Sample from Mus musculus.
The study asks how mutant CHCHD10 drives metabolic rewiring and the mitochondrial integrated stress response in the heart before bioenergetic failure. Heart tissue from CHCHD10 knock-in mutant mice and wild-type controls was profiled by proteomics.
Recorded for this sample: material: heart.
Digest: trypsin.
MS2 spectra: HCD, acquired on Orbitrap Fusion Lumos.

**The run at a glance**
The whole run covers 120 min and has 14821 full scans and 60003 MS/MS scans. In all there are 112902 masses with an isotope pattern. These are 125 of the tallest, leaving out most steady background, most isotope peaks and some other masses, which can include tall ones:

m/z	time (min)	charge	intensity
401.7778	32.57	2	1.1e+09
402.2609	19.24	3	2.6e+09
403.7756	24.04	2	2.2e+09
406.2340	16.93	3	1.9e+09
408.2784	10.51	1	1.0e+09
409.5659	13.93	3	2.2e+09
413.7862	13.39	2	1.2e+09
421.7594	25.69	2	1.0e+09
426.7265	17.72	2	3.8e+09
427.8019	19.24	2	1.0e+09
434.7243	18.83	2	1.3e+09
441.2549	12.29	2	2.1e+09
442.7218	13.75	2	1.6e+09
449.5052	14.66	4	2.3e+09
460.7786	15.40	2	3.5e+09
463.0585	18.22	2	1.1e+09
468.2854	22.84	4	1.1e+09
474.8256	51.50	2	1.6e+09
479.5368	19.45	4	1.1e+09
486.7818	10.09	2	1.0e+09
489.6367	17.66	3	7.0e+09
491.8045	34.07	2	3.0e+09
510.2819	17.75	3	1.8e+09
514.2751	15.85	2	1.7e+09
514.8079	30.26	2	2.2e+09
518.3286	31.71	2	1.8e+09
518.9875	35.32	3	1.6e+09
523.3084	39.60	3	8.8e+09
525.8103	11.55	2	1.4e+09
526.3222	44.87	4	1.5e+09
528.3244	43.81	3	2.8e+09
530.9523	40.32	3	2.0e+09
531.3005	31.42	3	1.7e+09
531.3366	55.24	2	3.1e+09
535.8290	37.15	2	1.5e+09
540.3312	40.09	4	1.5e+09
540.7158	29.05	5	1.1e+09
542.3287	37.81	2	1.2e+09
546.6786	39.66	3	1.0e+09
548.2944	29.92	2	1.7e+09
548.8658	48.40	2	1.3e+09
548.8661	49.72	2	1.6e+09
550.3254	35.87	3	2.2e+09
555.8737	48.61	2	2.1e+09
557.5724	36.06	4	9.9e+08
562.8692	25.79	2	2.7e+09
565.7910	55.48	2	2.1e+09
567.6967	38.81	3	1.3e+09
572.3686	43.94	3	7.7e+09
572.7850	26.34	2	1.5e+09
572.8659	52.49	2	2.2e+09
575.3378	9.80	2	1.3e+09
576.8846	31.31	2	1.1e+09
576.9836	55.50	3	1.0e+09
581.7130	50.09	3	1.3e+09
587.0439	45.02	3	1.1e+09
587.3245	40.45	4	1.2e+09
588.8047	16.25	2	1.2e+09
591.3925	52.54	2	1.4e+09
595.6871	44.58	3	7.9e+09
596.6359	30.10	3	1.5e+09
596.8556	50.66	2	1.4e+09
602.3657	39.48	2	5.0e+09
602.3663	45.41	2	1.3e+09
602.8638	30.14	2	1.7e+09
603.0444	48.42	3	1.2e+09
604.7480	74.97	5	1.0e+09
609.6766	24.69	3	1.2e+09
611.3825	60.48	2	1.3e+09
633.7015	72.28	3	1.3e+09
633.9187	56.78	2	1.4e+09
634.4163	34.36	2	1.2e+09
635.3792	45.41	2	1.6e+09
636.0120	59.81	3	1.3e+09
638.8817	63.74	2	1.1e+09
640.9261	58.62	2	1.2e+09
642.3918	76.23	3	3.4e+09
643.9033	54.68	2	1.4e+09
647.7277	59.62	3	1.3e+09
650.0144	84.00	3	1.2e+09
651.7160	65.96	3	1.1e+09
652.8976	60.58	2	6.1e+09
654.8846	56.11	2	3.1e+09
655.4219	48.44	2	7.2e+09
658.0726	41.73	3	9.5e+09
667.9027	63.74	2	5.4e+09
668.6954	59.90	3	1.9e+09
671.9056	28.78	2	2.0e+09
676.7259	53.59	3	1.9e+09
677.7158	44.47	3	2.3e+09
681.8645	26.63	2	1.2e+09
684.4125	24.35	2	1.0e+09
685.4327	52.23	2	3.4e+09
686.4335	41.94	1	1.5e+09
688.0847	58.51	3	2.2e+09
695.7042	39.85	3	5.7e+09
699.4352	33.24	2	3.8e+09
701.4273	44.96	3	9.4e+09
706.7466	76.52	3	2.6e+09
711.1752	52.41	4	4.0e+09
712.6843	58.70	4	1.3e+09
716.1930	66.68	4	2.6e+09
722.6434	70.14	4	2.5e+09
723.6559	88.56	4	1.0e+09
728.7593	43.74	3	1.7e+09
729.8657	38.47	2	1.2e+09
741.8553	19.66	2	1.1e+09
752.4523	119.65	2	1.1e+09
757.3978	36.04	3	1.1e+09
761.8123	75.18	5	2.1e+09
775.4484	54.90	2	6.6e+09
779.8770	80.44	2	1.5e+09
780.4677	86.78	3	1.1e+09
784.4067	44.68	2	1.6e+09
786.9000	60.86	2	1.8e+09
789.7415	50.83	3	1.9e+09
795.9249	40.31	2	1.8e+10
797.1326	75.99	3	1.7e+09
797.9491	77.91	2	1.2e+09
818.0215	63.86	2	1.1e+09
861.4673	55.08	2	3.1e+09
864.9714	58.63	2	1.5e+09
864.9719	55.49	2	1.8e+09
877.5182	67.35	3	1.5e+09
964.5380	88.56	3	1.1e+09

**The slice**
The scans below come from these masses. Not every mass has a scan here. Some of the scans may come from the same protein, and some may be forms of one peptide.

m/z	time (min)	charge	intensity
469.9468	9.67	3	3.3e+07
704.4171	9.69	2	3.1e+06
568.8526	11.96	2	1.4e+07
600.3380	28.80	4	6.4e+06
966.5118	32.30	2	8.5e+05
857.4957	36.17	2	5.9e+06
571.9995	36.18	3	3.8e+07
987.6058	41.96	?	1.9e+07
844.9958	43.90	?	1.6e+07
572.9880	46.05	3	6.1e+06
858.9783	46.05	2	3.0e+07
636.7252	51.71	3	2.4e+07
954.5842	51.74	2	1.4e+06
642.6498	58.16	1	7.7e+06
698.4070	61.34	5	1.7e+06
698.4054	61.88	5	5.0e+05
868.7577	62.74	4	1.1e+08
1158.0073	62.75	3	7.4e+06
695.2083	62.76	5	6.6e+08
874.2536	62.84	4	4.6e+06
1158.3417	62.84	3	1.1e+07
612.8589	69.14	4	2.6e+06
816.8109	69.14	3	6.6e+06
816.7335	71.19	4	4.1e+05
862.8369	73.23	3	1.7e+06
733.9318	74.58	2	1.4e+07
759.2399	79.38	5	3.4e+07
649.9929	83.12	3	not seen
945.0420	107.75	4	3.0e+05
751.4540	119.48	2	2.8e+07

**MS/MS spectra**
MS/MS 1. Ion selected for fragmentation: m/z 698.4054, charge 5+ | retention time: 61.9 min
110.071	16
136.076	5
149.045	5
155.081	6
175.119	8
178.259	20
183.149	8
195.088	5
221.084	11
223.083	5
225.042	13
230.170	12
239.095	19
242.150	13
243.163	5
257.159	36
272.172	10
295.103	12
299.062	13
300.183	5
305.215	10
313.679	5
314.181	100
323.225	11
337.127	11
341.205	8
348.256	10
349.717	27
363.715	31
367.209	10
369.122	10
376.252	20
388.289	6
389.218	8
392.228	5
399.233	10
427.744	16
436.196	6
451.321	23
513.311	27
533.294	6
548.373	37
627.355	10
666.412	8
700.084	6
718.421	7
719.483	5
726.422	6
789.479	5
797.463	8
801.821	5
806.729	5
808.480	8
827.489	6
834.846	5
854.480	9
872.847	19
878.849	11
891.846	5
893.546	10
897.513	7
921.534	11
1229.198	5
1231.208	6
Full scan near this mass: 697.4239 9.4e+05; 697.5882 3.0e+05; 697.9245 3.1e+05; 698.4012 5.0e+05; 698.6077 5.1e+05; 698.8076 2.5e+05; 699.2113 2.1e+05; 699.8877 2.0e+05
Peptide: no peptide assigned

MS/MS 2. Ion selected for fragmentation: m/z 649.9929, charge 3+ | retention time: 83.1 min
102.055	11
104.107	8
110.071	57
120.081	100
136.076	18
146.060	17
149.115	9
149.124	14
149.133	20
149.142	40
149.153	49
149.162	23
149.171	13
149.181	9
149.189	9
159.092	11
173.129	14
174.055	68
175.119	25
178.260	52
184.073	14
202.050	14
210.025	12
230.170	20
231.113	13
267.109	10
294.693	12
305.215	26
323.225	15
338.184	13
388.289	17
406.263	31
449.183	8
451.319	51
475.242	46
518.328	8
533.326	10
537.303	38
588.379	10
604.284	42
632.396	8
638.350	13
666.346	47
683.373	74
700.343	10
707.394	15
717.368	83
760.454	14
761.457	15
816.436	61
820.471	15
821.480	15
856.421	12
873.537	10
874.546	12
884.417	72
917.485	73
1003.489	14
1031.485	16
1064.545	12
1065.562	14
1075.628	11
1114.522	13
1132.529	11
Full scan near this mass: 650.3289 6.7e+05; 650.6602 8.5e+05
Peptide: [+304.2071]-TMEW[+31.9898]FTVLEHYR (confidence 0.90)
From: Myosin-binding protein C, cardiac-type (Mybpc3, O70468)
Annotation:
imm. E 102.055
imm. H 110.071
imm. F 120.081
imm. Y 136.076
imm. W 159.092
y(1) 175.119
internal EH 267.109
tag ion 305.215
y(2) 338.184
b(1) 406.263
y(3) 475.242
b(2) 537.303
y(4) 604.284
a(3) 638.350
b(3) 666.346
y(5)-NH3 700.343
y(5) 717.368
y(6) 816.436
a(4) 856.421
b(4) 884.417
y(7) 917.485
a(5) 1003.489
b(5) 1031.485
y(8) 1064.545
b(6)-H2O 1114.522
b(6) 1132.529

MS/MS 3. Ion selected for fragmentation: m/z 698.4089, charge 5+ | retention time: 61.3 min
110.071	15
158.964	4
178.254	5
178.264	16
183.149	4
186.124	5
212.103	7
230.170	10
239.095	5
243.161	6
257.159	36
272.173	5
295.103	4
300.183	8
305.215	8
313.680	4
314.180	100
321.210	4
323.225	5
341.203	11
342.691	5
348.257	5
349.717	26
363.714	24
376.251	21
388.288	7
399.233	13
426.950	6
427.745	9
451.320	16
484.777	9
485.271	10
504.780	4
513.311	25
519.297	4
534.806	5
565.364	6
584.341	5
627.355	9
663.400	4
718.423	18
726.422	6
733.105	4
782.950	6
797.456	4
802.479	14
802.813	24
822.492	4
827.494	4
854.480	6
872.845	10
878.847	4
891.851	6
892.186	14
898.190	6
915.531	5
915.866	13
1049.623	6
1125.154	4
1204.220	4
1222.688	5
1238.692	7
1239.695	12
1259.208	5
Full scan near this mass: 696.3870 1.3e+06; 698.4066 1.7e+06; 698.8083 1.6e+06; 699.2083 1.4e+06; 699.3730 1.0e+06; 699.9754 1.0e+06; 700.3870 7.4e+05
Peptide: [+304.2071]-AHNVAGP[+15.9949]GGPIVTK[+304.2071]EPVTVQEILQRPR (confidence 0.60); or [+304.2071]-AHNVAGPGGP[+15.9949]IVTK[+304.2071]EPVTVQEILQRPR (confidence 0.15)
The site of the modification is ambiguous.
From: Myosin-binding protein C, cardiac-type (Mybpc3, O70468), if the peptide is right
Annotation under the best match:
imm. H 110.071
internal GGP 212.103
b(2)^2 257.159
y(2) 272.173
tag ion 305.215
b(3)^2 314.180
a(1) 348.257
b(4)^2 363.714
b(1) 376.251
b(5)^2 399.233
b(6)^2 427.745
b(2) 513.311
b(3) 627.355
internal TK[+304.2071]E 663.400
y(12)^2 718.423
b(4) 726.422
y(16)^3 733.105
y(13)^2 782.950
b(5) 797.456
b(6) 854.480
y(21)^3 878.847
y(15)^2 1049.623
b(17)^2 1125.154
y(18)^2 1204.220
y(10)-NH3 1222.688

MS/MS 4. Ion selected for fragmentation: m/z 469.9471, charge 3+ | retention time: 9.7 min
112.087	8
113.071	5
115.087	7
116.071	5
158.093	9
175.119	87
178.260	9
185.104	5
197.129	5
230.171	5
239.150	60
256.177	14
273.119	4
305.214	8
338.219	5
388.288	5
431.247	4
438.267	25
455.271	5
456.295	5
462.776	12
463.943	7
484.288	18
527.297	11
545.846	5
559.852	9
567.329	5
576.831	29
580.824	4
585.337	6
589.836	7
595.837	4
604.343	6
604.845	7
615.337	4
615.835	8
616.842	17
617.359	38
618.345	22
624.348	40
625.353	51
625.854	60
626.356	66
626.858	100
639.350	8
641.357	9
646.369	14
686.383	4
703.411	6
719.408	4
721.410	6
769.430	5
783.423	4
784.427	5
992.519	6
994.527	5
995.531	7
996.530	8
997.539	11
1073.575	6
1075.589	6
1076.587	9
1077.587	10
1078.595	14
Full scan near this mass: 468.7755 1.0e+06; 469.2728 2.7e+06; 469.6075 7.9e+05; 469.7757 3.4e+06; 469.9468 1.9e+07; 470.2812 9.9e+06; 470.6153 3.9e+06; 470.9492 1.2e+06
Peptide: VRVETTK[+304.2071]DR (confidence 0.99)
From: Myosin-binding protein C, cardiac-type (Mybpc3, O70468)
Annotation:
imm. R-NH3 112.087
y(1)-NH3 158.093
y(1) 175.119
b(2)-NH3 239.150
b(2) 256.177
y(2)-NH3 273.119
tag ion 305.214
b(3)-NH3 338.219
a(4) 456.295
y(5)^2 462.776
parent-H2O^3 463.943
b(4) 484.288
y(6)^2 527.297
b(7)^2 559.852
b(5)-H2O 567.329
y(7)^2 576.831
b(5) 585.337
b(8)^2 617.359
y(8)-NH3^2 646.369
b(6) 686.383

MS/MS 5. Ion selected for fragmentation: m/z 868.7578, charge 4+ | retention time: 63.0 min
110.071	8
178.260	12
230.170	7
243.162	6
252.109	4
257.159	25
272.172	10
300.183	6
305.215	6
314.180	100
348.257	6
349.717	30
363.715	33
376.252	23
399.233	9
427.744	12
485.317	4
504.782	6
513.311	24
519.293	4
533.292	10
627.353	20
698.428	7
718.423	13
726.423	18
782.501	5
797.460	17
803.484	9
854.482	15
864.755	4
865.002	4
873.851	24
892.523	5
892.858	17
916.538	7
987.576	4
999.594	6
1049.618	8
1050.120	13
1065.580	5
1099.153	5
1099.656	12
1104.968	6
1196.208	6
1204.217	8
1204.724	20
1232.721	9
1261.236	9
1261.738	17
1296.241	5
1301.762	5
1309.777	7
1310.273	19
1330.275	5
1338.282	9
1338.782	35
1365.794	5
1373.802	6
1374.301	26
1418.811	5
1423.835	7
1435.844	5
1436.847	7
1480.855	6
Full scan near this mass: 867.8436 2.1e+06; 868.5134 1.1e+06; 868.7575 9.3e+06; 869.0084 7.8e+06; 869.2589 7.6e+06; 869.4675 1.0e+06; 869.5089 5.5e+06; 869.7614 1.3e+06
Peptide: [+304.2071]-AHNVAGPGGPIVTK[+304.2071]EPVTVQEILQRPR (confidence 0.99)
From: Myosin-binding protein C, cardiac-type (Mybpc3, O70468)
Annotation:
imm. H 110.071
internal HN 252.109
b(2)^2 257.159
y(2) 272.172
tag ion 305.215
b(3)^2 314.180
a(1) 348.257
b(4)^2 363.715
b(1) 376.252
b(5)^2 399.233
b(6)^2 427.744
a(2) 485.317
b(8)^2 504.782
b(2) 513.311
b(9)^2 533.292
b(3) 627.353
a(4) 698.428
y(12)^2 718.423
b(4) 726.423
y(6) 782.501
b(5) 797.460
b(6) 854.482
y(22)^3 892.523
y(15)^2 1049.618
y(15)^2 13C 1050.120
b(9) 1065.580
y(16)^2 1099.153
y(16)^2 13C 1099.656
y(18)^2 1204.217
y(18)^2 13C 1204.724
y(20)^2 1261.236
y(20)^2 13C 1261.738
y(21)^2 1309.777
y(21)^2 13C 1310.273
y(22)^2 1338.282
y(11) 1338.782
y(23)^2 1373.802
y(12)-NH3 1418.811
y(12) 1435.844
y(12) 13C 1436.847

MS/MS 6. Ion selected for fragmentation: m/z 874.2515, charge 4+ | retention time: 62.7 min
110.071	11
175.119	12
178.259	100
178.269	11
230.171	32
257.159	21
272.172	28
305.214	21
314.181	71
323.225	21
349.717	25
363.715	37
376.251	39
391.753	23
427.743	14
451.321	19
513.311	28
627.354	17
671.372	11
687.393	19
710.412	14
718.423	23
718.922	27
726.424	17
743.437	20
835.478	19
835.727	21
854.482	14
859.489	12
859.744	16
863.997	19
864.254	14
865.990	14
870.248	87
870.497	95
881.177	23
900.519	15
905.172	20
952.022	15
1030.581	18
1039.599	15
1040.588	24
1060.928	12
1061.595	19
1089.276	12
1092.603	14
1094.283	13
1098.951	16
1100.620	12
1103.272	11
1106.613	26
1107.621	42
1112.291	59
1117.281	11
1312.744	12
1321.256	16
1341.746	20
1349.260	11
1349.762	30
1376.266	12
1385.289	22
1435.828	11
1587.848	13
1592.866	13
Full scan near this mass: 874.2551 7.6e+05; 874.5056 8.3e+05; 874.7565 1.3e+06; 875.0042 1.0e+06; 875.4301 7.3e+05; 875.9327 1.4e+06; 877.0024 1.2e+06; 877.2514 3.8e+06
Peptide: [+304.2071]-AHNVAGPGGPIVTK[+304.2071]EPVTVQEILQRPR plus a sodium ion in place of a proton (+21.982 Da), site not determined (confidence 0.40)
From: Myosin-binding protein C, cardiac-type (Mybpc3, O70468), if the peptide is right
Annotation:
imm. H 110.071
y(1) 175.119
b(2)^2 257.159
y(2) 272.172
tag ion 305.214
b(3)^2 314.181
b(4)^2 363.715
b(1) 376.251
y(6)^2 391.753
b(6)^2 427.743
b(2) 513.311
b(3) 627.354
y(12)^2 718.423
y(12)^2 13C 718.922
b(4) 726.424
b(6) 854.482
y(8) 1039.599
y(22)^2 1349.260
y(22)^2 13C 1349.762
y(23)-NH3^2 1376.266
y(12) 1435.828

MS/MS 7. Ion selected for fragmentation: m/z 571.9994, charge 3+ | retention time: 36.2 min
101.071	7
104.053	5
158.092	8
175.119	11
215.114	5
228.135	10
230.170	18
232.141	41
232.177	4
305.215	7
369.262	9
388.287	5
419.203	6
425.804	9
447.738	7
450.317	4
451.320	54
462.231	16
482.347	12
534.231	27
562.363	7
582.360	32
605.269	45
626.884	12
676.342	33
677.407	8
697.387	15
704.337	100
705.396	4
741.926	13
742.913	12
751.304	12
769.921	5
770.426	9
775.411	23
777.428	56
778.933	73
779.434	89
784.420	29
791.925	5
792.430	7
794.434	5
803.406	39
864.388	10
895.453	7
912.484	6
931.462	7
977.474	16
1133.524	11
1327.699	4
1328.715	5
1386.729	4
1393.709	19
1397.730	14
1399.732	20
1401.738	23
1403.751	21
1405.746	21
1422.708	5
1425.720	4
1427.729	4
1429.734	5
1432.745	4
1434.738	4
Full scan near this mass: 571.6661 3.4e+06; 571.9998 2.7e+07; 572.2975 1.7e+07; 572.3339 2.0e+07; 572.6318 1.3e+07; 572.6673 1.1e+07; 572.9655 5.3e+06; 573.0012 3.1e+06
Peptide: [+304.2071]-K[+304.2071]LLC[+57.0215]ETEGR (confidence 0.99)
From: Myosin-binding protein C, cardiac-type (Mybpc3, O70468)
Annotation:
y(1)-NH3 158.092
y(1) 175.119
y(2)-NH3 215.114
y(2) 232.141
tag ion 305.215
b(1)^2 369.262
b(2)^2 425.804
y(4) 462.231
b(3)^2 482.347
b(4)^2 562.363
b(5)^2 626.884
b(6)^2 677.407
b(7)^2 741.926
y(6) 751.304
y(7) 864.388
y(8) 977.474

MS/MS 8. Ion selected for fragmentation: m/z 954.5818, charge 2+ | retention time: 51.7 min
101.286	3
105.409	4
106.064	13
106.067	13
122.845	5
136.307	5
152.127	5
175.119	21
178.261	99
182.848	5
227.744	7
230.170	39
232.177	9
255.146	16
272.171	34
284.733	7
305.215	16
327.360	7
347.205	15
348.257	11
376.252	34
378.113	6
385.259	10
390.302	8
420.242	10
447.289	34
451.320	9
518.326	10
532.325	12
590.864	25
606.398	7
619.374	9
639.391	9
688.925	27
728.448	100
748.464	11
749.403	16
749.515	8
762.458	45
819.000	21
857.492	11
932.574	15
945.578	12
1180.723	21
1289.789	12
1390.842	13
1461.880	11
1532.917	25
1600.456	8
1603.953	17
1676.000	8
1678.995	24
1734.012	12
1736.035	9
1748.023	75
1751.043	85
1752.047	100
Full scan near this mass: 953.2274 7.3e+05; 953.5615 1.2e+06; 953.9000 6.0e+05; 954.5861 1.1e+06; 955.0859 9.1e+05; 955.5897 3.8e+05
Peptide: [+304.2071]-AAATK[+304.2071]EPVFIPR (confidence 0.99)
From: Myosin-binding protein C, cardiac-type (Mybpc3, O70468)
Annotation:
y(1) 175.119
y(2)-NH3 255.146
y(2) 272.171
tag ion 305.215
a(1) 348.257
b(1) 376.252
y(3) 385.259
y(7)-H2O^2 420.242
b(2) 447.289
b(3) 518.326
y(4) 532.325
b(6)^2 590.864
b(4) 619.374
b(7)^2 639.391
b(8)^2 688.925
y(6) 728.448
b(9)^2 762.458
b(10)^2 819.000
y(7) 857.492
parent-H2O^2 945.578
b(6) 1180.723
y(8) 1289.789
y(9) 1390.842
y(10) 1461.880
y(11) 1532.917

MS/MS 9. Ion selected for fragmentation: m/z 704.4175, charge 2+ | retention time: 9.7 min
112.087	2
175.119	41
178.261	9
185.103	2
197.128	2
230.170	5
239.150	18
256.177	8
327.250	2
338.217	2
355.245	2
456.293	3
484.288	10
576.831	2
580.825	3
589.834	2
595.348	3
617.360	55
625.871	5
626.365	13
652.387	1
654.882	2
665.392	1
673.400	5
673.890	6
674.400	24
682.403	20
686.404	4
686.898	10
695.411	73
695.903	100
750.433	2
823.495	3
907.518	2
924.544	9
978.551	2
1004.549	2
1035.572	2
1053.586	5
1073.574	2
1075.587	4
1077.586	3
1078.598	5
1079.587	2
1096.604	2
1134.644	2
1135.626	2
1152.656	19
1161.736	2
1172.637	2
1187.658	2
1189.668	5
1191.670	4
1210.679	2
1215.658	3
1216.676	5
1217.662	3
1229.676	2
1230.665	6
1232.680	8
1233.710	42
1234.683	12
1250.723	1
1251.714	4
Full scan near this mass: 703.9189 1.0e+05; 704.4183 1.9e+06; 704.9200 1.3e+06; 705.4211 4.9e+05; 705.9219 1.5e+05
The same neutral mass as scan 4, in a different charge state and at about the same time. Recurring here: that scan's b(2), b(4), b(8)^2, y(1) and y(7)^2.
Peptide: VRVETTK[+304.2071]DR (confidence 0.99)
From: Myosin-binding protein C, cardiac-type (Mybpc3, O70468)
Annotation:
imm. R-NH3 112.087
y(1) 175.119
b(2)-NH3 239.150
b(2) 256.177
a(3) 327.250
b(3)-NH3 338.217
b(3) 355.245
a(4) 456.293
b(4) 484.288
y(7)^2 576.831
b(8)^2 617.360
y(8)^2 654.882
parent-H2O^2 695.411
parent-NH3^2 695.903
internal TTK[+304.2071]D 750.433
y(4) 823.495
y(5)-NH3 907.518
y(5) 924.544
y(6)-H2O 1035.572
y(6) 1053.586
y(7)-H2O 1134.644
y(7)-NH3 1135.626
y(7) 1152.656
b(8)-NH3 1216.676
b(8) 1233.710

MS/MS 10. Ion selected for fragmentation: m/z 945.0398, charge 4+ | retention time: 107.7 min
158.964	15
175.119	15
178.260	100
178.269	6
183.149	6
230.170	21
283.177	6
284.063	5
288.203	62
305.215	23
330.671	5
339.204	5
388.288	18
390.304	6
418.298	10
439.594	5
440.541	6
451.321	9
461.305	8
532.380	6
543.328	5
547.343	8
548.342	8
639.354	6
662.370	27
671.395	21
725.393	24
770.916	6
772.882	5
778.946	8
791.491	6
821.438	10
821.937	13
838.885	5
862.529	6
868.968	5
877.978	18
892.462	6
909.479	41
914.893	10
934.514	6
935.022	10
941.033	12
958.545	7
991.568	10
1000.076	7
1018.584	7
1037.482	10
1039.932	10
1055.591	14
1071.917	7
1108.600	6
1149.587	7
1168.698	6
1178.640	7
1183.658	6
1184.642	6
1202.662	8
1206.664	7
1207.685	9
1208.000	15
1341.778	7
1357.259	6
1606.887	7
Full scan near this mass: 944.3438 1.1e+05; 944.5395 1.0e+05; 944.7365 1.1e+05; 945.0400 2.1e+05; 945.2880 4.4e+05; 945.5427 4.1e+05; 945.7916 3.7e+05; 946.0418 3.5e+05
Peptide: [+304.2071]-IEN[+0.9840]MEDK[+304.2071]ATLILQIVDK[+304.2071]PSPPQDIR (confidence 0.99)
From: Myosin-binding protein C, cardiac-type (Mybpc3, O70468)
Annotation:
y(1) 175.119
y(2) 288.203
tag ion 305.215
a(1) 390.304
b(1) 418.298
b(2) 547.343
b(3) 662.370
y(9)^2 671.395
y(6) 725.393
b(8)^2 770.916
b(9)^2 821.438
b(9)^2 13C 821.937
b(10)-H2O^2 868.968
b(10)^2 877.978
y(8)-NH3 892.462
y(8) 909.479
b(11)^2 934.514
b(11)^2 13C 935.022
b(6) 1037.482
y(9) 1341.778
y(23)-H2O^2 1606.887

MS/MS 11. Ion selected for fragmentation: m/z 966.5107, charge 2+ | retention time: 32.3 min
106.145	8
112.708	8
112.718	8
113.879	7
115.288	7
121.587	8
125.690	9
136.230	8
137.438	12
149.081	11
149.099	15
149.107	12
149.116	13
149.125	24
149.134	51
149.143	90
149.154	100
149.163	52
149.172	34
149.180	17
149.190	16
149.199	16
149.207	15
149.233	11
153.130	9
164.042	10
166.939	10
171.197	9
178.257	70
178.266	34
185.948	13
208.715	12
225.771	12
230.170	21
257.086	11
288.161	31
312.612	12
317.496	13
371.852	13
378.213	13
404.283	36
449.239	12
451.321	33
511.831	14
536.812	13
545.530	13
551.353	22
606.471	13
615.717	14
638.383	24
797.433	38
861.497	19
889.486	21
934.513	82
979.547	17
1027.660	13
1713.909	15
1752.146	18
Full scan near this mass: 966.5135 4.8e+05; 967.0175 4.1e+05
Peptide: [+304.2071]-VFSHNM[+15.9949]VGSSDK[+304.2071] (confidence 0.90)
From: Myosin-binding protein C, cardiac-type (Mybpc3, O70468)
Annotation:
b(1) 404.283
y(1) 451.321
b(2) 551.353
b(3) 638.383
y(5) 797.433
a(5) 861.497
b(5) 889.486
parent-CH4SO^2 934.513

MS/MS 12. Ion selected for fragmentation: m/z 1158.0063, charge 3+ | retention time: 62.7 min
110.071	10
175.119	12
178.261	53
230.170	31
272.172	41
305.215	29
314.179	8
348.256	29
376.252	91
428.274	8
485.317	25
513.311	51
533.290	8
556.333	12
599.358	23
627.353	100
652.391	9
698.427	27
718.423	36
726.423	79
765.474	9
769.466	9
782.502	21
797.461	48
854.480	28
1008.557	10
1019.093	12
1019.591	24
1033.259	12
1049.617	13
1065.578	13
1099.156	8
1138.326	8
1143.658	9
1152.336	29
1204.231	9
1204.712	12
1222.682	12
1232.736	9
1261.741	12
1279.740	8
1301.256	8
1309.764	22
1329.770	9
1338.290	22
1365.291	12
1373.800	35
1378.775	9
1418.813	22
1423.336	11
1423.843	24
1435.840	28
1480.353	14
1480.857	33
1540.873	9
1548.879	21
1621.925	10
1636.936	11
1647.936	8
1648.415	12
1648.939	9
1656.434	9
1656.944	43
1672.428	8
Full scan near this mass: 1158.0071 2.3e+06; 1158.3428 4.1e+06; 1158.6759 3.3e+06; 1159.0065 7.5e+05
The same neutral mass as scan 5, at another charge and at about the same time. Recurring here: that scan's y(12), y(12)^2, y(15)^2, y(16)^2, y(18)^2, y(21)^2, y(22)^2 and y(23)^2.
Peptide: [+304.2071]-AHNVAGPGGPIVTK[+304.2071]EPVTVQEILQRPR (confidence 0.99)
From: Myosin-binding protein C, cardiac-type (Mybpc3, O70468)
Annotation:
imm. H 110.071
y(1) 175.119
y(2) 272.172
tag ion 305.215
b(3)^2 314.179
a(1) 348.256
b(1) 376.252
y(3) 428.274
a(2) 485.317
b(2) 513.311
b(9)^2 533.290
y(4) 556.333
a(3) 599.358
b(3) 627.353
y(5)-NH3 652.391
a(4) 698.427
y(12)^2 718.423
b(4) 726.423
y(6)-NH3 765.474
a(5) 769.466
y(6) 782.502
b(5) 797.461
b(6) 854.480
b(8) 1008.557
b(15)^2 1019.093
b(15)^2 13C 1019.591
y(15)^2 1049.617
b(9) 1065.578
y(16)^2 1099.156
parent-NH3^3 1152.336
y(18)^2 1204.231
y(10)-NH3 1222.682
y(19)^2 1232.736
y(21)-NH3^2 1301.256
y(21)^2 1309.764
y(22)-NH3^2 1329.770
y(22)^2 1338.290
y(23)-NH3^2 1365.291
y(23)^2 1373.800
y(12)-NH3 1418.813
y(24)^2 1423.336
y(24)^2 13C 1423.843
y(12) 1435.840
y(25)^2 1480.353
y(25)^2 13C 1480.857
y(26)^2 1548.879

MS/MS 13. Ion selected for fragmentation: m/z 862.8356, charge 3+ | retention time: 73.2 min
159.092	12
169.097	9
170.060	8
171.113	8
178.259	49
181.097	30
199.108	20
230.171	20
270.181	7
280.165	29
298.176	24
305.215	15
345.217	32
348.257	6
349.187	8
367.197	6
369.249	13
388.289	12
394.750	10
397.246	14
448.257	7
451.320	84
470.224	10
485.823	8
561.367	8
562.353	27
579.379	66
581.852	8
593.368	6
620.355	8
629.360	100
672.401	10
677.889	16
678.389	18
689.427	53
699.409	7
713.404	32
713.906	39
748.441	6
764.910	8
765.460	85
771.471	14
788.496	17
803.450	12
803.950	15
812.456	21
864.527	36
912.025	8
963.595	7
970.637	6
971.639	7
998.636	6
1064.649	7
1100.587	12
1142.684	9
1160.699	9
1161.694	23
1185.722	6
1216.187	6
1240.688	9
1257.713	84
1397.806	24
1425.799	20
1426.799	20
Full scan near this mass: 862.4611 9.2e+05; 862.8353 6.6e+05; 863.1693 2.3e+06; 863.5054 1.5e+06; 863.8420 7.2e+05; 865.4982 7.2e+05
Peptide: [+304.2071]-RLDVPISGDPAPTVVWQK[+304.2071] (confidence 0.99)
From: Myosin-binding protein C, cardiac-type (Mybpc3, O70468)
Annotation:
imm. W 159.092
internal PA 169.097
internal PT-CO 171.113
internal PT-H2O 181.097
internal PT 199.108
internal PIS-H2O 280.165
internal PIS 298.176
tag ion 305.215
b(3)^2 345.217
internal PAPT 367.197
b(4)^2 394.750
internal VPIS 397.246
y(1) 451.320
internal PISGD 470.224
y(2)-H2O 561.367
y(2)-NH3 562.353
y(2) 579.379
b(9)-H2O^2 620.355
b(9)^2 629.360
b(3)-NH3 672.401
b(10)^2 677.889
b(10)^2 13C 678.389
b(3) 689.427
b(11)^2 713.404
y(10)-H2O^2 713.906
y(3) 765.460
b(4)-NH3 771.471
b(4) 788.496
b(13)-H2O^2 803.450
b(13)-NH3^2 803.950
b(13)^2 812.456
y(4) 864.527
y(5) 963.595
a(6) 970.637
a(6) 13C 971.639
b(6) 998.636
y(6) 1064.649
b(8) 1142.684
y(7) 1161.694
b(9)-NH3 1240.688
b(9) 1257.713
a(11) 1397.806
b(11) 1425.799
y(10)-H2O 1426.799

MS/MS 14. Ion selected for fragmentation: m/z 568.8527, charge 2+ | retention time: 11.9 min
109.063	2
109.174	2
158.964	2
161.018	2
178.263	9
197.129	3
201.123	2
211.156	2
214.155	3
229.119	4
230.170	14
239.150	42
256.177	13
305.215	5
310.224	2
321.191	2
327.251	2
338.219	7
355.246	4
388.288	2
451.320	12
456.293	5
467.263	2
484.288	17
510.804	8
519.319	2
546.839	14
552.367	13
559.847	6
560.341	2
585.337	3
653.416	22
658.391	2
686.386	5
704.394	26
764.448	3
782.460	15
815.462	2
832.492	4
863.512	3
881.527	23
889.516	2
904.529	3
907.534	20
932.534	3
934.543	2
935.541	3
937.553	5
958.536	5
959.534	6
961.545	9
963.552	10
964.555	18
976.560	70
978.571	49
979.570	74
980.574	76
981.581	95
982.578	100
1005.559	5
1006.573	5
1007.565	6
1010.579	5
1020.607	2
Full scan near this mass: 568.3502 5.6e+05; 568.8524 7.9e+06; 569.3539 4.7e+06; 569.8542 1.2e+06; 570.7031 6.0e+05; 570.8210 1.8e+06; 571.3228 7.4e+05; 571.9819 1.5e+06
Compared with scan 4, the neutral mass is about 271.13 Da lighter. Recurring here: scan 4's b(2), b(4), b(5) and b(6).
Peptide: VRVETTK[+304.2071] (confidence 0.99)
From: Myosin-binding protein C, cardiac-type (Mybpc3, O70468)
Annotation:
b(2)-NH3 239.150
b(2) 256.177
tag ion 305.215
a(3) 327.251
b(3)-NH3 338.219
b(3) 355.246
y(1) 451.320
a(4) 456.293
b(4)-NH3 467.263
b(4) 484.288
y(6)-NH3^2 510.804
y(6)^2 519.319
y(2) 552.367
parent-H2O^2 559.847
parent-NH3^2 560.341
b(5) 585.337
y(3) 653.416
a(6) 658.391
b(6) 686.386
y(4)-H2O 764.448
y(4) 782.460
y(5)-H2O 863.512
y(5) 881.527
y(6)-NH3 1020.607

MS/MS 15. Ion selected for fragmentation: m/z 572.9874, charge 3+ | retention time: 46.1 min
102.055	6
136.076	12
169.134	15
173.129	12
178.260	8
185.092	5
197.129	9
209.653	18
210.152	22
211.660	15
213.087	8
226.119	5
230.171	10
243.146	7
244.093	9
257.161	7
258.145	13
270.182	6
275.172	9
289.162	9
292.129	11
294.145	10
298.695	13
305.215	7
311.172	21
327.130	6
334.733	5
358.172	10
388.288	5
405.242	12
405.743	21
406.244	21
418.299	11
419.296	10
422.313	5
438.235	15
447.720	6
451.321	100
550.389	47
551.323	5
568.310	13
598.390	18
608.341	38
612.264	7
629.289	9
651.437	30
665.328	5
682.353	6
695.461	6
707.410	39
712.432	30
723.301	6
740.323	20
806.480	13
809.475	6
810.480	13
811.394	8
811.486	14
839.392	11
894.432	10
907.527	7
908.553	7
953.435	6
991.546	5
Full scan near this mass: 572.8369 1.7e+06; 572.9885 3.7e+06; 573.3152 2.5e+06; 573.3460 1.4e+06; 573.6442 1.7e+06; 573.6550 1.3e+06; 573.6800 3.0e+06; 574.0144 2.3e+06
Peptide: NPVGEDQVNLTVK[+304.2071] (confidence 0.99)
From: Myosin-binding protein C, cardiac-type (Mybpc3, O70468)
Annotation:
imm. E 102.055
b(3)-NH3 294.145
tag ion 305.215
b(3) 311.172
y(1) 451.321
y(2) 550.389
b(6) 612.264
y(3) 651.437
b(7)-NH3 723.301
b(7) 740.323
a(8) 811.394
b(8) 839.392
b(9) 953.435

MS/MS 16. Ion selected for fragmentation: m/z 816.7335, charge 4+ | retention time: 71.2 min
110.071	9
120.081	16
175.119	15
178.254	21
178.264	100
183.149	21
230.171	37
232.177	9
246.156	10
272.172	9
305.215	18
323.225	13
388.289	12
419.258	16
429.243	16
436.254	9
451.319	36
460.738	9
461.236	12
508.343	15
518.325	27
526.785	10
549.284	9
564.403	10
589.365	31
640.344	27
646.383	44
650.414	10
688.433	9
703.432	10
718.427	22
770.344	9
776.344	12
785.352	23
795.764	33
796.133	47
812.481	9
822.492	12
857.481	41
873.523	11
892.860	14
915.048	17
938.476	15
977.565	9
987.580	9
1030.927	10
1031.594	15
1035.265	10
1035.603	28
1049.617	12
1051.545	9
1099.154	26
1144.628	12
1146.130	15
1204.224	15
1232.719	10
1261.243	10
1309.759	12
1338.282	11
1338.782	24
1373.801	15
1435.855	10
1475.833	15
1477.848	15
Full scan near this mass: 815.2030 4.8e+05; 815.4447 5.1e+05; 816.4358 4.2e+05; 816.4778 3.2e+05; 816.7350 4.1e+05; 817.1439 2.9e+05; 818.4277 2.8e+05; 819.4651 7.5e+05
Against scan 12, this peptide measures about 208.09 Da lighter. Shared peaks include scan 12's y(12)^2, y(15)^2, y(16)^2, y(18)^2, y(19)^2, y(21)^2, y(22)^2 and y(23)^2. Moved by the same mass: scan 12's b(3) to 419.258 (b(1) here), b(4) to 518.325 (b(2) here), b(5) to 589.365 (b(3) here), b(6) to 646.383 (b(4) here), b(9) to 857.481 (b(7) here).
Peptide: [+304.2071]-NVAGPGGPIVTK[+304.2071]EPVTVQEILQRPR (confidence 0.99)
From: Myosin-binding protein C, cardiac-type (Mybpc3, O70468)
Annotation:
y(1) 175.119
y(2) 272.172
tag ion 305.215
b(1) 419.258
b(2) 518.325
b(3) 589.365
b(4) 646.383
y(12)^2 718.427
parent-NH3^4 812.481
b(7) 857.481
y(21)^3 873.523
b(13)^2 915.048
y(15)^2 1049.617
y(16)^2 1099.154
y(18)^2 1204.224
y(19)^2 1232.719
y(20)^2 1261.243
y(21)^2 1309.759
y(22)^2 1338.282
y(11) 1338.782
y(23)^2 1373.801
y(12) 1435.855

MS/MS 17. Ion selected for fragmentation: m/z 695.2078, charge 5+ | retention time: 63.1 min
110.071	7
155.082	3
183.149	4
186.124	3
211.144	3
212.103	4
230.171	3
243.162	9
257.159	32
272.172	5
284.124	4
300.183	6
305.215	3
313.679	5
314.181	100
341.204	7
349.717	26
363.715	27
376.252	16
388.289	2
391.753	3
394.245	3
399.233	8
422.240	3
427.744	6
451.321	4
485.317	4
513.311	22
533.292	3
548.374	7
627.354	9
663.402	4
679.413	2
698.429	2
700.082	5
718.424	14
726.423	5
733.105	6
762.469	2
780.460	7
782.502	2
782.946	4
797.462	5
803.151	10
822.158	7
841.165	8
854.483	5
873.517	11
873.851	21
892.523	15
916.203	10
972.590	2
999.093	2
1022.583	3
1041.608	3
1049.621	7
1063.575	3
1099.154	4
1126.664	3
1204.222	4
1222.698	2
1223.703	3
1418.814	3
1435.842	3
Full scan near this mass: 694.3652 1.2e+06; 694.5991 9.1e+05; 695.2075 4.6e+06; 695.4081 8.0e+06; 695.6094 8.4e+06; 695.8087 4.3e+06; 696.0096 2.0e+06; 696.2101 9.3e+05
Same neutral mass as scan 5, in a different charge state and at about the same time. Recurring here: that scan's y(2), y(6), y(12), y(12)^2, y(15)^2, y(16)^2, y(18)^2 and y(22)^3.
Peptide: [+304.2071]-AHNVAGPGGPIVTK[+304.2071]EPVTVQEILQRPR (confidence 0.99)
From: Myosin-binding protein C, cardiac-type (Mybpc3, O70468)
Annotation:
imm. H 110.071
internal GP 155.082
internal PI-CO 183.149
internal PI 211.144
internal GPG 212.103
b(2)^2 257.159
y(2) 272.172
tag ion 305.215
b(3)^2 314.181
b(4)^2 363.715
b(1) 376.252
y(6)^2 391.753
b(5)^2 399.233
internal PGGPI 422.240
b(6)^2 427.744
a(2) 485.317
b(2) 513.311
b(9)^2 533.292
b(3) 627.354
internal TK[+304.2071]E 663.402
a(4) 698.429
y(15)^3 700.082
y(12)^2 718.424
b(4) 726.423
y(16)^3 733.105
internal VTK[+304.2071]E 762.469
y(6) 782.502
y(13)^2 782.946
b(5) 797.462
y(18)^3 803.151
y(19)^3 822.158
y(20)^3 841.165
b(6) 854.483
y(21)^3 873.517
y(21)^3 13C 873.851
y(22)^3 892.523
y(23)^3 916.203
y(14)^2 999.093
y(8)-NH3 1022.583
y(15)^2 1049.621
y(16)^2 1099.154
y(18)^2 1204.222
y(10)-NH3 1222.698
y(10)-NH3 13C 1223.703
y(12)-NH3 1418.814
y(12) 1435.842

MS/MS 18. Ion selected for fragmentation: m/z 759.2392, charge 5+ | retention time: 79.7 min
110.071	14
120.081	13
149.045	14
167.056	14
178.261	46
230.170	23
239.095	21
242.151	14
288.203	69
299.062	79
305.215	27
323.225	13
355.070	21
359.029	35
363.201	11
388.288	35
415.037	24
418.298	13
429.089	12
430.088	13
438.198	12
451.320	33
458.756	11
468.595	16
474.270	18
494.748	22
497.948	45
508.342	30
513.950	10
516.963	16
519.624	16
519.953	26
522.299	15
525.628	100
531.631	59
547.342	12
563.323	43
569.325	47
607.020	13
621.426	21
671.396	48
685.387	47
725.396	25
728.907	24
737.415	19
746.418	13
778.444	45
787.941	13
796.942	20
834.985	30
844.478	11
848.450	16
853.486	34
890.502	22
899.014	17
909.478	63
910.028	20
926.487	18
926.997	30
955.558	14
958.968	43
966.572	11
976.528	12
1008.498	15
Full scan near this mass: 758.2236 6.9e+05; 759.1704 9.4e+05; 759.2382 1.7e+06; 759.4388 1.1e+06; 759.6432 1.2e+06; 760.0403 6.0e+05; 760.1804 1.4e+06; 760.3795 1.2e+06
Against scan 10, the neutral mass is about 15.03 Da heavier. Shared peaks include that scan's b(1), b(2), y(2), y(6), y(8) and y(9)^2.
Peptide: [+304.2071]-IENM[+15.9949]EDK[+304.2071]ATLILQIVDK[+304.2071]PSPPQDIR (confidence 0.90)
From: Myosin-binding protein C, cardiac-type (Mybpc3, O70468)
Annotation:
y(2) 288.203
tag ion 305.215
y(6)^2 363.201
b(1) 418.298
internal PPQD 438.198
b(2) 547.342
y(9)^2 671.396
y(6) 725.396
y(10)^2 728.907
y(11)^2 778.444
y(12)^2 834.985
y(13)-NH3^2 890.502
y(13)^2 899.014
y(8) 909.478
y(14)^2 955.558

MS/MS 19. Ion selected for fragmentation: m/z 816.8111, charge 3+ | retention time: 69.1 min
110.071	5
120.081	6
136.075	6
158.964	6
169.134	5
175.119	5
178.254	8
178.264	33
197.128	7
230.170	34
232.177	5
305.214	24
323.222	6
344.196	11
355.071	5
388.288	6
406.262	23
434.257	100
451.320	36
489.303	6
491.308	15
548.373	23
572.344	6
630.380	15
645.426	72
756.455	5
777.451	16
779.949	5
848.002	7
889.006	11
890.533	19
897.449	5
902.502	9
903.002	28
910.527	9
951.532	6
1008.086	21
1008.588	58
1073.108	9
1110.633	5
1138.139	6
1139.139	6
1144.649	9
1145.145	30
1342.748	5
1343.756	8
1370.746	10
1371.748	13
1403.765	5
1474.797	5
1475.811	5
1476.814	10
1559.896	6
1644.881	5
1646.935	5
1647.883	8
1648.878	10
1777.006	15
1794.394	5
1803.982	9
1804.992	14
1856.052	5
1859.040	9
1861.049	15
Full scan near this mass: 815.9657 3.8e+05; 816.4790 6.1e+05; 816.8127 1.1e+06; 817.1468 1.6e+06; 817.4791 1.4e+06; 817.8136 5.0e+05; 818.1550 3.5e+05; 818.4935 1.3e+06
Peptide: [+304.2071]-EPVFIPRPGITYEPPK[+304.2071] (confidence 0.99)
From: Myosin-binding protein C, cardiac-type (Mybpc3, O70468)
Annotation:
imm. F 120.081
imm. Y 136.075
internal PV-CO 169.134
internal PV 197.128
tag ion 305.214
internal PVF 344.196
a(1) 406.262
b(1) 434.257
y(1) 451.320
y(2) 548.373
b(7)^2 572.344
b(3) 630.380
y(3) 645.426
b(11)^2 756.455
b(4) 777.451
y(11)^2 779.949
b(5) 890.533
b(13)^2 902.502
y(15)^2 1008.086
b(13) 1803.982
b(13) 13C 1804.992

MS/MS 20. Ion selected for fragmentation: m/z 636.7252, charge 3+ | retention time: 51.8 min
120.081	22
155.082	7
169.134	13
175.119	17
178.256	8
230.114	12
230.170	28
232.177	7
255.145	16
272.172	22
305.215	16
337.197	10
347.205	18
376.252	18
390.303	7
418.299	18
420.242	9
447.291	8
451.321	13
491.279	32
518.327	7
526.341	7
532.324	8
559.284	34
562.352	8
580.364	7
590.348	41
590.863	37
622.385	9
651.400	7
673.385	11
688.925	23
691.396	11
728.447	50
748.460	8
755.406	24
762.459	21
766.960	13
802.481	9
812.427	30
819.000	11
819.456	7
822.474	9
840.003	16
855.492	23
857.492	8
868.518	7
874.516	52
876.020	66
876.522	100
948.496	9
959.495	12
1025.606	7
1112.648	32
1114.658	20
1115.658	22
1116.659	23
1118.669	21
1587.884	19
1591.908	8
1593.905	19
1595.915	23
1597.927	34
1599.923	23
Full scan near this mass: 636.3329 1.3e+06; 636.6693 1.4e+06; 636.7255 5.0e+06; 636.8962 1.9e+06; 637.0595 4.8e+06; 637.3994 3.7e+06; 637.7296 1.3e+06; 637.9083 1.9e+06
The same neutral mass as scan 8, at another charge and at about the same time. Recurring here: scan 8's b(8)^2, b(9)^2, b(10)^2, y(1), y(2), y(4), y(6) and y(7).
Peptide: [+304.2071]-AAATK[+304.2071]EPVFIPR (confidence 0.99)
From: Myosin-binding protein C, cardiac-type (Mybpc3, O70468)
Annotation:
imm. F 120.081
y(1) 175.119
y(2)-NH3 255.145
y(2) 272.172
tag ion 305.215
b(1) 376.252
y(7)-H2O^2 420.242
b(2) 447.291
b(3) 518.327
b(5)^2 526.341
y(4) 532.324
b(6)^2 590.863
b(8)^2 688.925
y(6) 728.447
b(9)^2 762.459
y(11)^2 766.960
b(10)^2 819.000
y(7) 857.492

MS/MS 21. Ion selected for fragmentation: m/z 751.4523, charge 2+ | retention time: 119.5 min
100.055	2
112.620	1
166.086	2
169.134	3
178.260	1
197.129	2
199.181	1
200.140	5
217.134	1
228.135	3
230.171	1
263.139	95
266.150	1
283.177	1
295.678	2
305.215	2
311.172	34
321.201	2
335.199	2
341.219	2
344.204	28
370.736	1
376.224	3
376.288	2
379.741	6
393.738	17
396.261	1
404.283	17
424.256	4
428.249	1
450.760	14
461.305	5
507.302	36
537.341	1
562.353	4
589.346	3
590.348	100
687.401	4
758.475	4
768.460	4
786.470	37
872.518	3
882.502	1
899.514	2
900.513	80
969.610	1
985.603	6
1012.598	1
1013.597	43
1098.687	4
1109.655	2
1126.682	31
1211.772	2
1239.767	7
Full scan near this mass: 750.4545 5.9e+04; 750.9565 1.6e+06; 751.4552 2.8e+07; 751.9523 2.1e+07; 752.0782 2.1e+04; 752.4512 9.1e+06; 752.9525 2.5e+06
Peptide: [+304.2071]-VGEPVNLLIPF (confidence 0.99)
From: Myosin-binding protein C, cardiac-type (Mybpc3, O70468)
Annotation:
y(1) 166.086
internal PV-CO 169.134
internal PV 197.129
internal NL-CO 200.140
internal NL 228.135
y(2) 263.139
tag ion 305.215
internal PVN 311.172
internal NLL 341.219
y(3) 376.224
a(1) 376.288
b(1) 404.283
internal PVNL 424.256
b(2) 461.305
internal PVNLL 537.341
a(3) 562.353
b(3) 590.348
b(4) 687.401
a(5) 758.475
b(5)-H2O 768.460
b(5) 786.470
a(6) 872.518
b(6)-H2O 882.502
b(6) 900.513
a(7) 985.603
b(7) 1013.597
a(8) 1098.687
b(8)-NH3 1109.655
b(8) 1126.682
a(9) 1211.772
b(9) 1239.767

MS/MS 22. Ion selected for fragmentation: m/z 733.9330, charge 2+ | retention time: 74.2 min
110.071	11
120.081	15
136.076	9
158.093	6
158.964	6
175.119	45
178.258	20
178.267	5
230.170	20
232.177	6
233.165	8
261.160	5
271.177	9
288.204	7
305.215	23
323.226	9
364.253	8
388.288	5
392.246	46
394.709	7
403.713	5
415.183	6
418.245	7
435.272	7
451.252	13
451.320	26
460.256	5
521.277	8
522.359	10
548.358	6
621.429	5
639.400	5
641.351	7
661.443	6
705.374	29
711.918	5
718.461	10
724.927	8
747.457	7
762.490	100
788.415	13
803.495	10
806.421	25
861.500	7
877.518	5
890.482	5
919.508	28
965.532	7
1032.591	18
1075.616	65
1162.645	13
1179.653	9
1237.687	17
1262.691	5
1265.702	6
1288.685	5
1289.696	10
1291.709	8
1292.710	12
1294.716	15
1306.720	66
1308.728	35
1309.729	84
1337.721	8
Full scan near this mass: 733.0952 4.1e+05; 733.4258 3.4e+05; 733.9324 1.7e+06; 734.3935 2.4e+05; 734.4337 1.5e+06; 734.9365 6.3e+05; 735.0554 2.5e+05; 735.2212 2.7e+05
Peptide: [+304.2071]-SPTDTILFIR (confidence 0.99)
From: Myosin-binding protein C, cardiac-type (Mybpc3, O70468)
Annotation:
imm. F 120.081
y(1)-NH3 158.093
y(1) 175.119
internal LF-CO 233.165
internal LF 261.160
y(2)-NH3 271.177
y(2) 288.204
tag ion 305.215
a(1) 364.253
b(1) 392.246
internal PTDT 415.183
y(3)-NH3 418.245
y(3) 435.272
y(4) 548.358
internal PTDTIL 641.351
y(5) 661.443
b(4) 705.374
parent-H2O^2 724.927
y(6) 762.490
b(5)-H2O 788.415
b(5) 806.421
y(7) 877.518
b(6) 919.508
b(7) 1032.591
y(9) 1075.616
b(8) 1179.653

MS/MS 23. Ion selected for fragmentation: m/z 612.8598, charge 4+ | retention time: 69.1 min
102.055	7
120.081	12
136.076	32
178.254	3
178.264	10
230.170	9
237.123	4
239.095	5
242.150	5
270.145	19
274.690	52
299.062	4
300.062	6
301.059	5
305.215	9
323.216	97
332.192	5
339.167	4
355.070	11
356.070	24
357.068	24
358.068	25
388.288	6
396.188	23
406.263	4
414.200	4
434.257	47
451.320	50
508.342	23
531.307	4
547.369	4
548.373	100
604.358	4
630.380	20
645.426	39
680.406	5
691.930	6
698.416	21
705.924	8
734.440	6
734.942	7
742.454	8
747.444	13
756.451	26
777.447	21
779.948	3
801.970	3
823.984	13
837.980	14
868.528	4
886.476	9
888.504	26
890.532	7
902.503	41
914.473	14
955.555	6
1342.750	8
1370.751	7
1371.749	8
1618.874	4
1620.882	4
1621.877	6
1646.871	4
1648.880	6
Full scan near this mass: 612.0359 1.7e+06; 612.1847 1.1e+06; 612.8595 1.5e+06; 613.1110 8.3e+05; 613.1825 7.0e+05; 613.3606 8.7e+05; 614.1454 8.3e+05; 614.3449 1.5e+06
Same neutral mass as scan 19, in a different charge state and at about the same time. Shared peaks include scan 19's b(4), b(5), b(11)^2, b(13)^2, y(1), y(2), y(3) and y(11)^2.
Peptide: [+304.2071]-EPVFIPRPGITYEPPK[+304.2071] (confidence 0.99)
From: Myosin-binding protein C, cardiac-type (Mybpc3, O70468)
Annotation:
imm. E 102.055
imm. F 120.081
imm. Y 136.076
y(2)^2 274.690
tag ion 305.215
y(3)^2 323.216
a(1) 406.263
b(1) 434.257
y(1) 451.320
b(2) 531.307
y(2) 548.373
b(3) 630.380
y(3) 645.426
b(10)^2 705.924
b(11)-H2O^2 747.444
b(11)^2 756.451
b(4) 777.447
y(11)^2 779.948
b(12)^2 837.980
b(5) 890.532
b(13)^2 902.503

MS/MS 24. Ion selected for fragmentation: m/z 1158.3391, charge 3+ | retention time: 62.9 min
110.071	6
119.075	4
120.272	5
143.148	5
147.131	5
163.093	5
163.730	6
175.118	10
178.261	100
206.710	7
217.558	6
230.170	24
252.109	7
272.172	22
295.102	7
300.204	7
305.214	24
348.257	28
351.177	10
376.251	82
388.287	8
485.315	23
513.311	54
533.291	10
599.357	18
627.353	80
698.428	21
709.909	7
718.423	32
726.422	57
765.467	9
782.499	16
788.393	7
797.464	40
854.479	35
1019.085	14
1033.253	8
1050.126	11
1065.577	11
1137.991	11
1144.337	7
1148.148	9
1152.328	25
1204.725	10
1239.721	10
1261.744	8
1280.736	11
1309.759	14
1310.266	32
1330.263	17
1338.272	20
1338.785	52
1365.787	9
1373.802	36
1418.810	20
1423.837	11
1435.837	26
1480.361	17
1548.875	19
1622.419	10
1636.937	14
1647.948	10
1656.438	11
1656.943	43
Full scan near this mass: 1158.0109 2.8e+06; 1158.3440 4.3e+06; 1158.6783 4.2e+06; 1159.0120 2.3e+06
Peptide: [+304.2071]-AHNVAGPGGPIVTK[+304.2071]EPVTVQEILQRPR picked at isotope +1 (confidence 0.99)
From: Myosin-binding protein C, cardiac-type (Mybpc3, O70468)
Annotation:
imm. H 110.071
y(1) 175.118
internal HN 252.109
y(2) 272.172
tag ion 305.214
a(1) 348.257
internal HNV 351.177
b(1) 376.251
a(2) 485.315
b(2) 513.311
b(9)^2 533.291
a(3) 599.357
b(3) 627.353
a(4) 698.428
y(12)-NH3^2 709.909
y(12)^2 718.423
b(4) 726.422
y(6)-NH3 765.467
y(6) 782.499
b(5) 797.464
b(6) 854.479
b(15)^2 1019.085
b(9) 1065.577
parent-NH3^3 1152.328
y(10) 1239.721
y(21)^2 1309.759
y(21)^2 13C 1310.266
y(22)^2 1338.272
y(11) 1338.785
y(23)^2 1373.802
y(12)-NH3 1418.810
y(12) 1435.837
y(25)^2 1480.361
y(26)^2 1548.875

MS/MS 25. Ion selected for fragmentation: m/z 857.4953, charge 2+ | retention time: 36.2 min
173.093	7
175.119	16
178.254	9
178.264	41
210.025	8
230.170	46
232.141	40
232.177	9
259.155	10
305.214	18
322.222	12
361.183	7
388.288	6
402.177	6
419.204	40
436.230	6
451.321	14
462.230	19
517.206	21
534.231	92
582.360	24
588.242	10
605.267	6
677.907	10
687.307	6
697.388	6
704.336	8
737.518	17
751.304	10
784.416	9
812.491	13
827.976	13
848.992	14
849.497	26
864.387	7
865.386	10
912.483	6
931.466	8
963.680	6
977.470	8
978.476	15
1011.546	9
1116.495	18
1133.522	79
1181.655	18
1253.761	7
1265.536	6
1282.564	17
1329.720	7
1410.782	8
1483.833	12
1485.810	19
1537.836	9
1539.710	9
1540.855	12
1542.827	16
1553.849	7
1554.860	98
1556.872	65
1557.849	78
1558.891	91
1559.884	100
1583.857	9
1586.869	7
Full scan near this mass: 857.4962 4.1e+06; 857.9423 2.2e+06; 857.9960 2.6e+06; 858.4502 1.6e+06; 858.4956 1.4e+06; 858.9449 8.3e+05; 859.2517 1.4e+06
The same neutral mass as scan 7, in a different charge state and at about the same time. Recurring here: that scan's y(1), y(2), y(4), y(6), y(7) and y(8).
Peptide: [+304.2071]-K[+304.2071]LLC[+57.0215]ETEGR (confidence 0.90)
From: Myosin-binding protein C, cardiac-type (Mybpc3, O70468)
Annotation:
y(1) 175.119
y(2) 232.141
tag ion 305.214
y(3) 361.183
y(4) 462.230
b(1) 737.518
y(6) 751.304
y(7) 864.387
b(3) 963.680
y(8) 977.470

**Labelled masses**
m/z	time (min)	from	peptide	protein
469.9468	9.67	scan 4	VRVETTK[+304.2071]DR	Mybpc3
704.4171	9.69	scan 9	VRVETTK[+304.2071]DR	Mybpc3
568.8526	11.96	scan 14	VRVETTK[+304.2071]	Mybpc3
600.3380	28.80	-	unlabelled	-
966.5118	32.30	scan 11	[+304.2071]-VFSHNM[+15.9949]VGSSDK[+304.2071]	Mybpc3
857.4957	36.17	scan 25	[+304.2071]-K[+304.2071]LLC[+57.0215]ETEGR	Mybpc3
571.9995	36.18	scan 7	[+304.2071]-K[+304.2071]LLC[+57.0215]ETEGR	Mybpc3
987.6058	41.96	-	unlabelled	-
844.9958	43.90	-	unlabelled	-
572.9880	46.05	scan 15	NPVGEDQVNLTVK[+304.2071]	Mybpc3
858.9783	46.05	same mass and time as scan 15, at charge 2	NPVGEDQVNLTVK[+304.2071]	Mybpc3
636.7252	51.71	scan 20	[+304.2071]-AAATK[+304.2071]EPVFIPR	Mybpc3
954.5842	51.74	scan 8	[+304.2071]-AAATK[+304.2071]EPVFIPR	Mybpc3
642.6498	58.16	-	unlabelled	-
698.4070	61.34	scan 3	[+304.2071]-AHNVAGP[+15.9949]GGPIVTK[+304.2071]EPVTVQEILQRPR (uncertain)	Mybpc3, if the peptide is right
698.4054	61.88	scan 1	unlabelled	-
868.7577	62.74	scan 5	[+304.2071]-AHNVAGPGGPIVTK[+304.2071]EPVTVQEILQRPR	Mybpc3
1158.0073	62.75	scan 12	[+304.2071]-AHNVAGPGGPIVTK[+304.2071]EPVTVQEILQRPR	Mybpc3
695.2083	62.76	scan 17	[+304.2071]-AHNVAGPGGPIVTK[+304.2071]EPVTVQEILQRPR	Mybpc3
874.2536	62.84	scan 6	[+304.2071]-AHNVAGPGGPIVTK[+304.2071]EPVTVQEILQRPR plus a sodium ion in place of a proton (+21.982 Da), site not determined (only a guess)	Mybpc3, if the peptide is right
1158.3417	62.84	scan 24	[+304.2071]-AHNVAGPGGPIVTK[+304.2071]EPVTVQEILQRPR picked at isotope +1	Mybpc3
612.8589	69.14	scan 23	[+304.2071]-EPVFIPRPGITYEPPK[+304.2071]	Mybpc3
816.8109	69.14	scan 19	[+304.2071]-EPVFIPRPGITYEPPK[+304.2071]	Mybpc3
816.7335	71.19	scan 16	[+304.2071]-NVAGPGGPIVTK[+304.2071]EPVTVQEILQRPR	Mybpc3
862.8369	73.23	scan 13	[+304.2071]-RLDVPISGDPAPTVVWQK[+304.2071]	Mybpc3
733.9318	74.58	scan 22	[+304.2071]-SPTDTILFIR	Mybpc3
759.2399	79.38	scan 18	[+304.2071]-IENM[+15.9949]EDK[+304.2071]ATLILQIVDK[+304.2071]PSPPQDIR	Mybpc3
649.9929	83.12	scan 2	[+304.2071]-TMEW[+31.9898]FTVLEHYR	Mybpc3
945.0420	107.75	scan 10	[+304.2071]-IEN[+0.9840]MEDK[+304.2071]ATLILQIVDK[+304.2071]PSPPQDIR	Mybpc3
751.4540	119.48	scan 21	[+304.2071]-VGEPVNLLIPF	Mybpc3

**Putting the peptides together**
- Scans 2, 4, 5, 7, 8, 9, 10, 11, 12, 13, 14, 15, 16, 17, 18, 19, 20, 21, 22, 23, 24 and 25: 14 peptides of Myosin-binding protein C, cardiac-type (Mybpc3, O70468). These scans cover residues 664-681, 712-729, 751-763, 942-968, 983-993, 1020-1029, 1045-1069, 1105-1116 and 1135-1167 of its 1270 residues. Scans 3 and 6 may belong here too.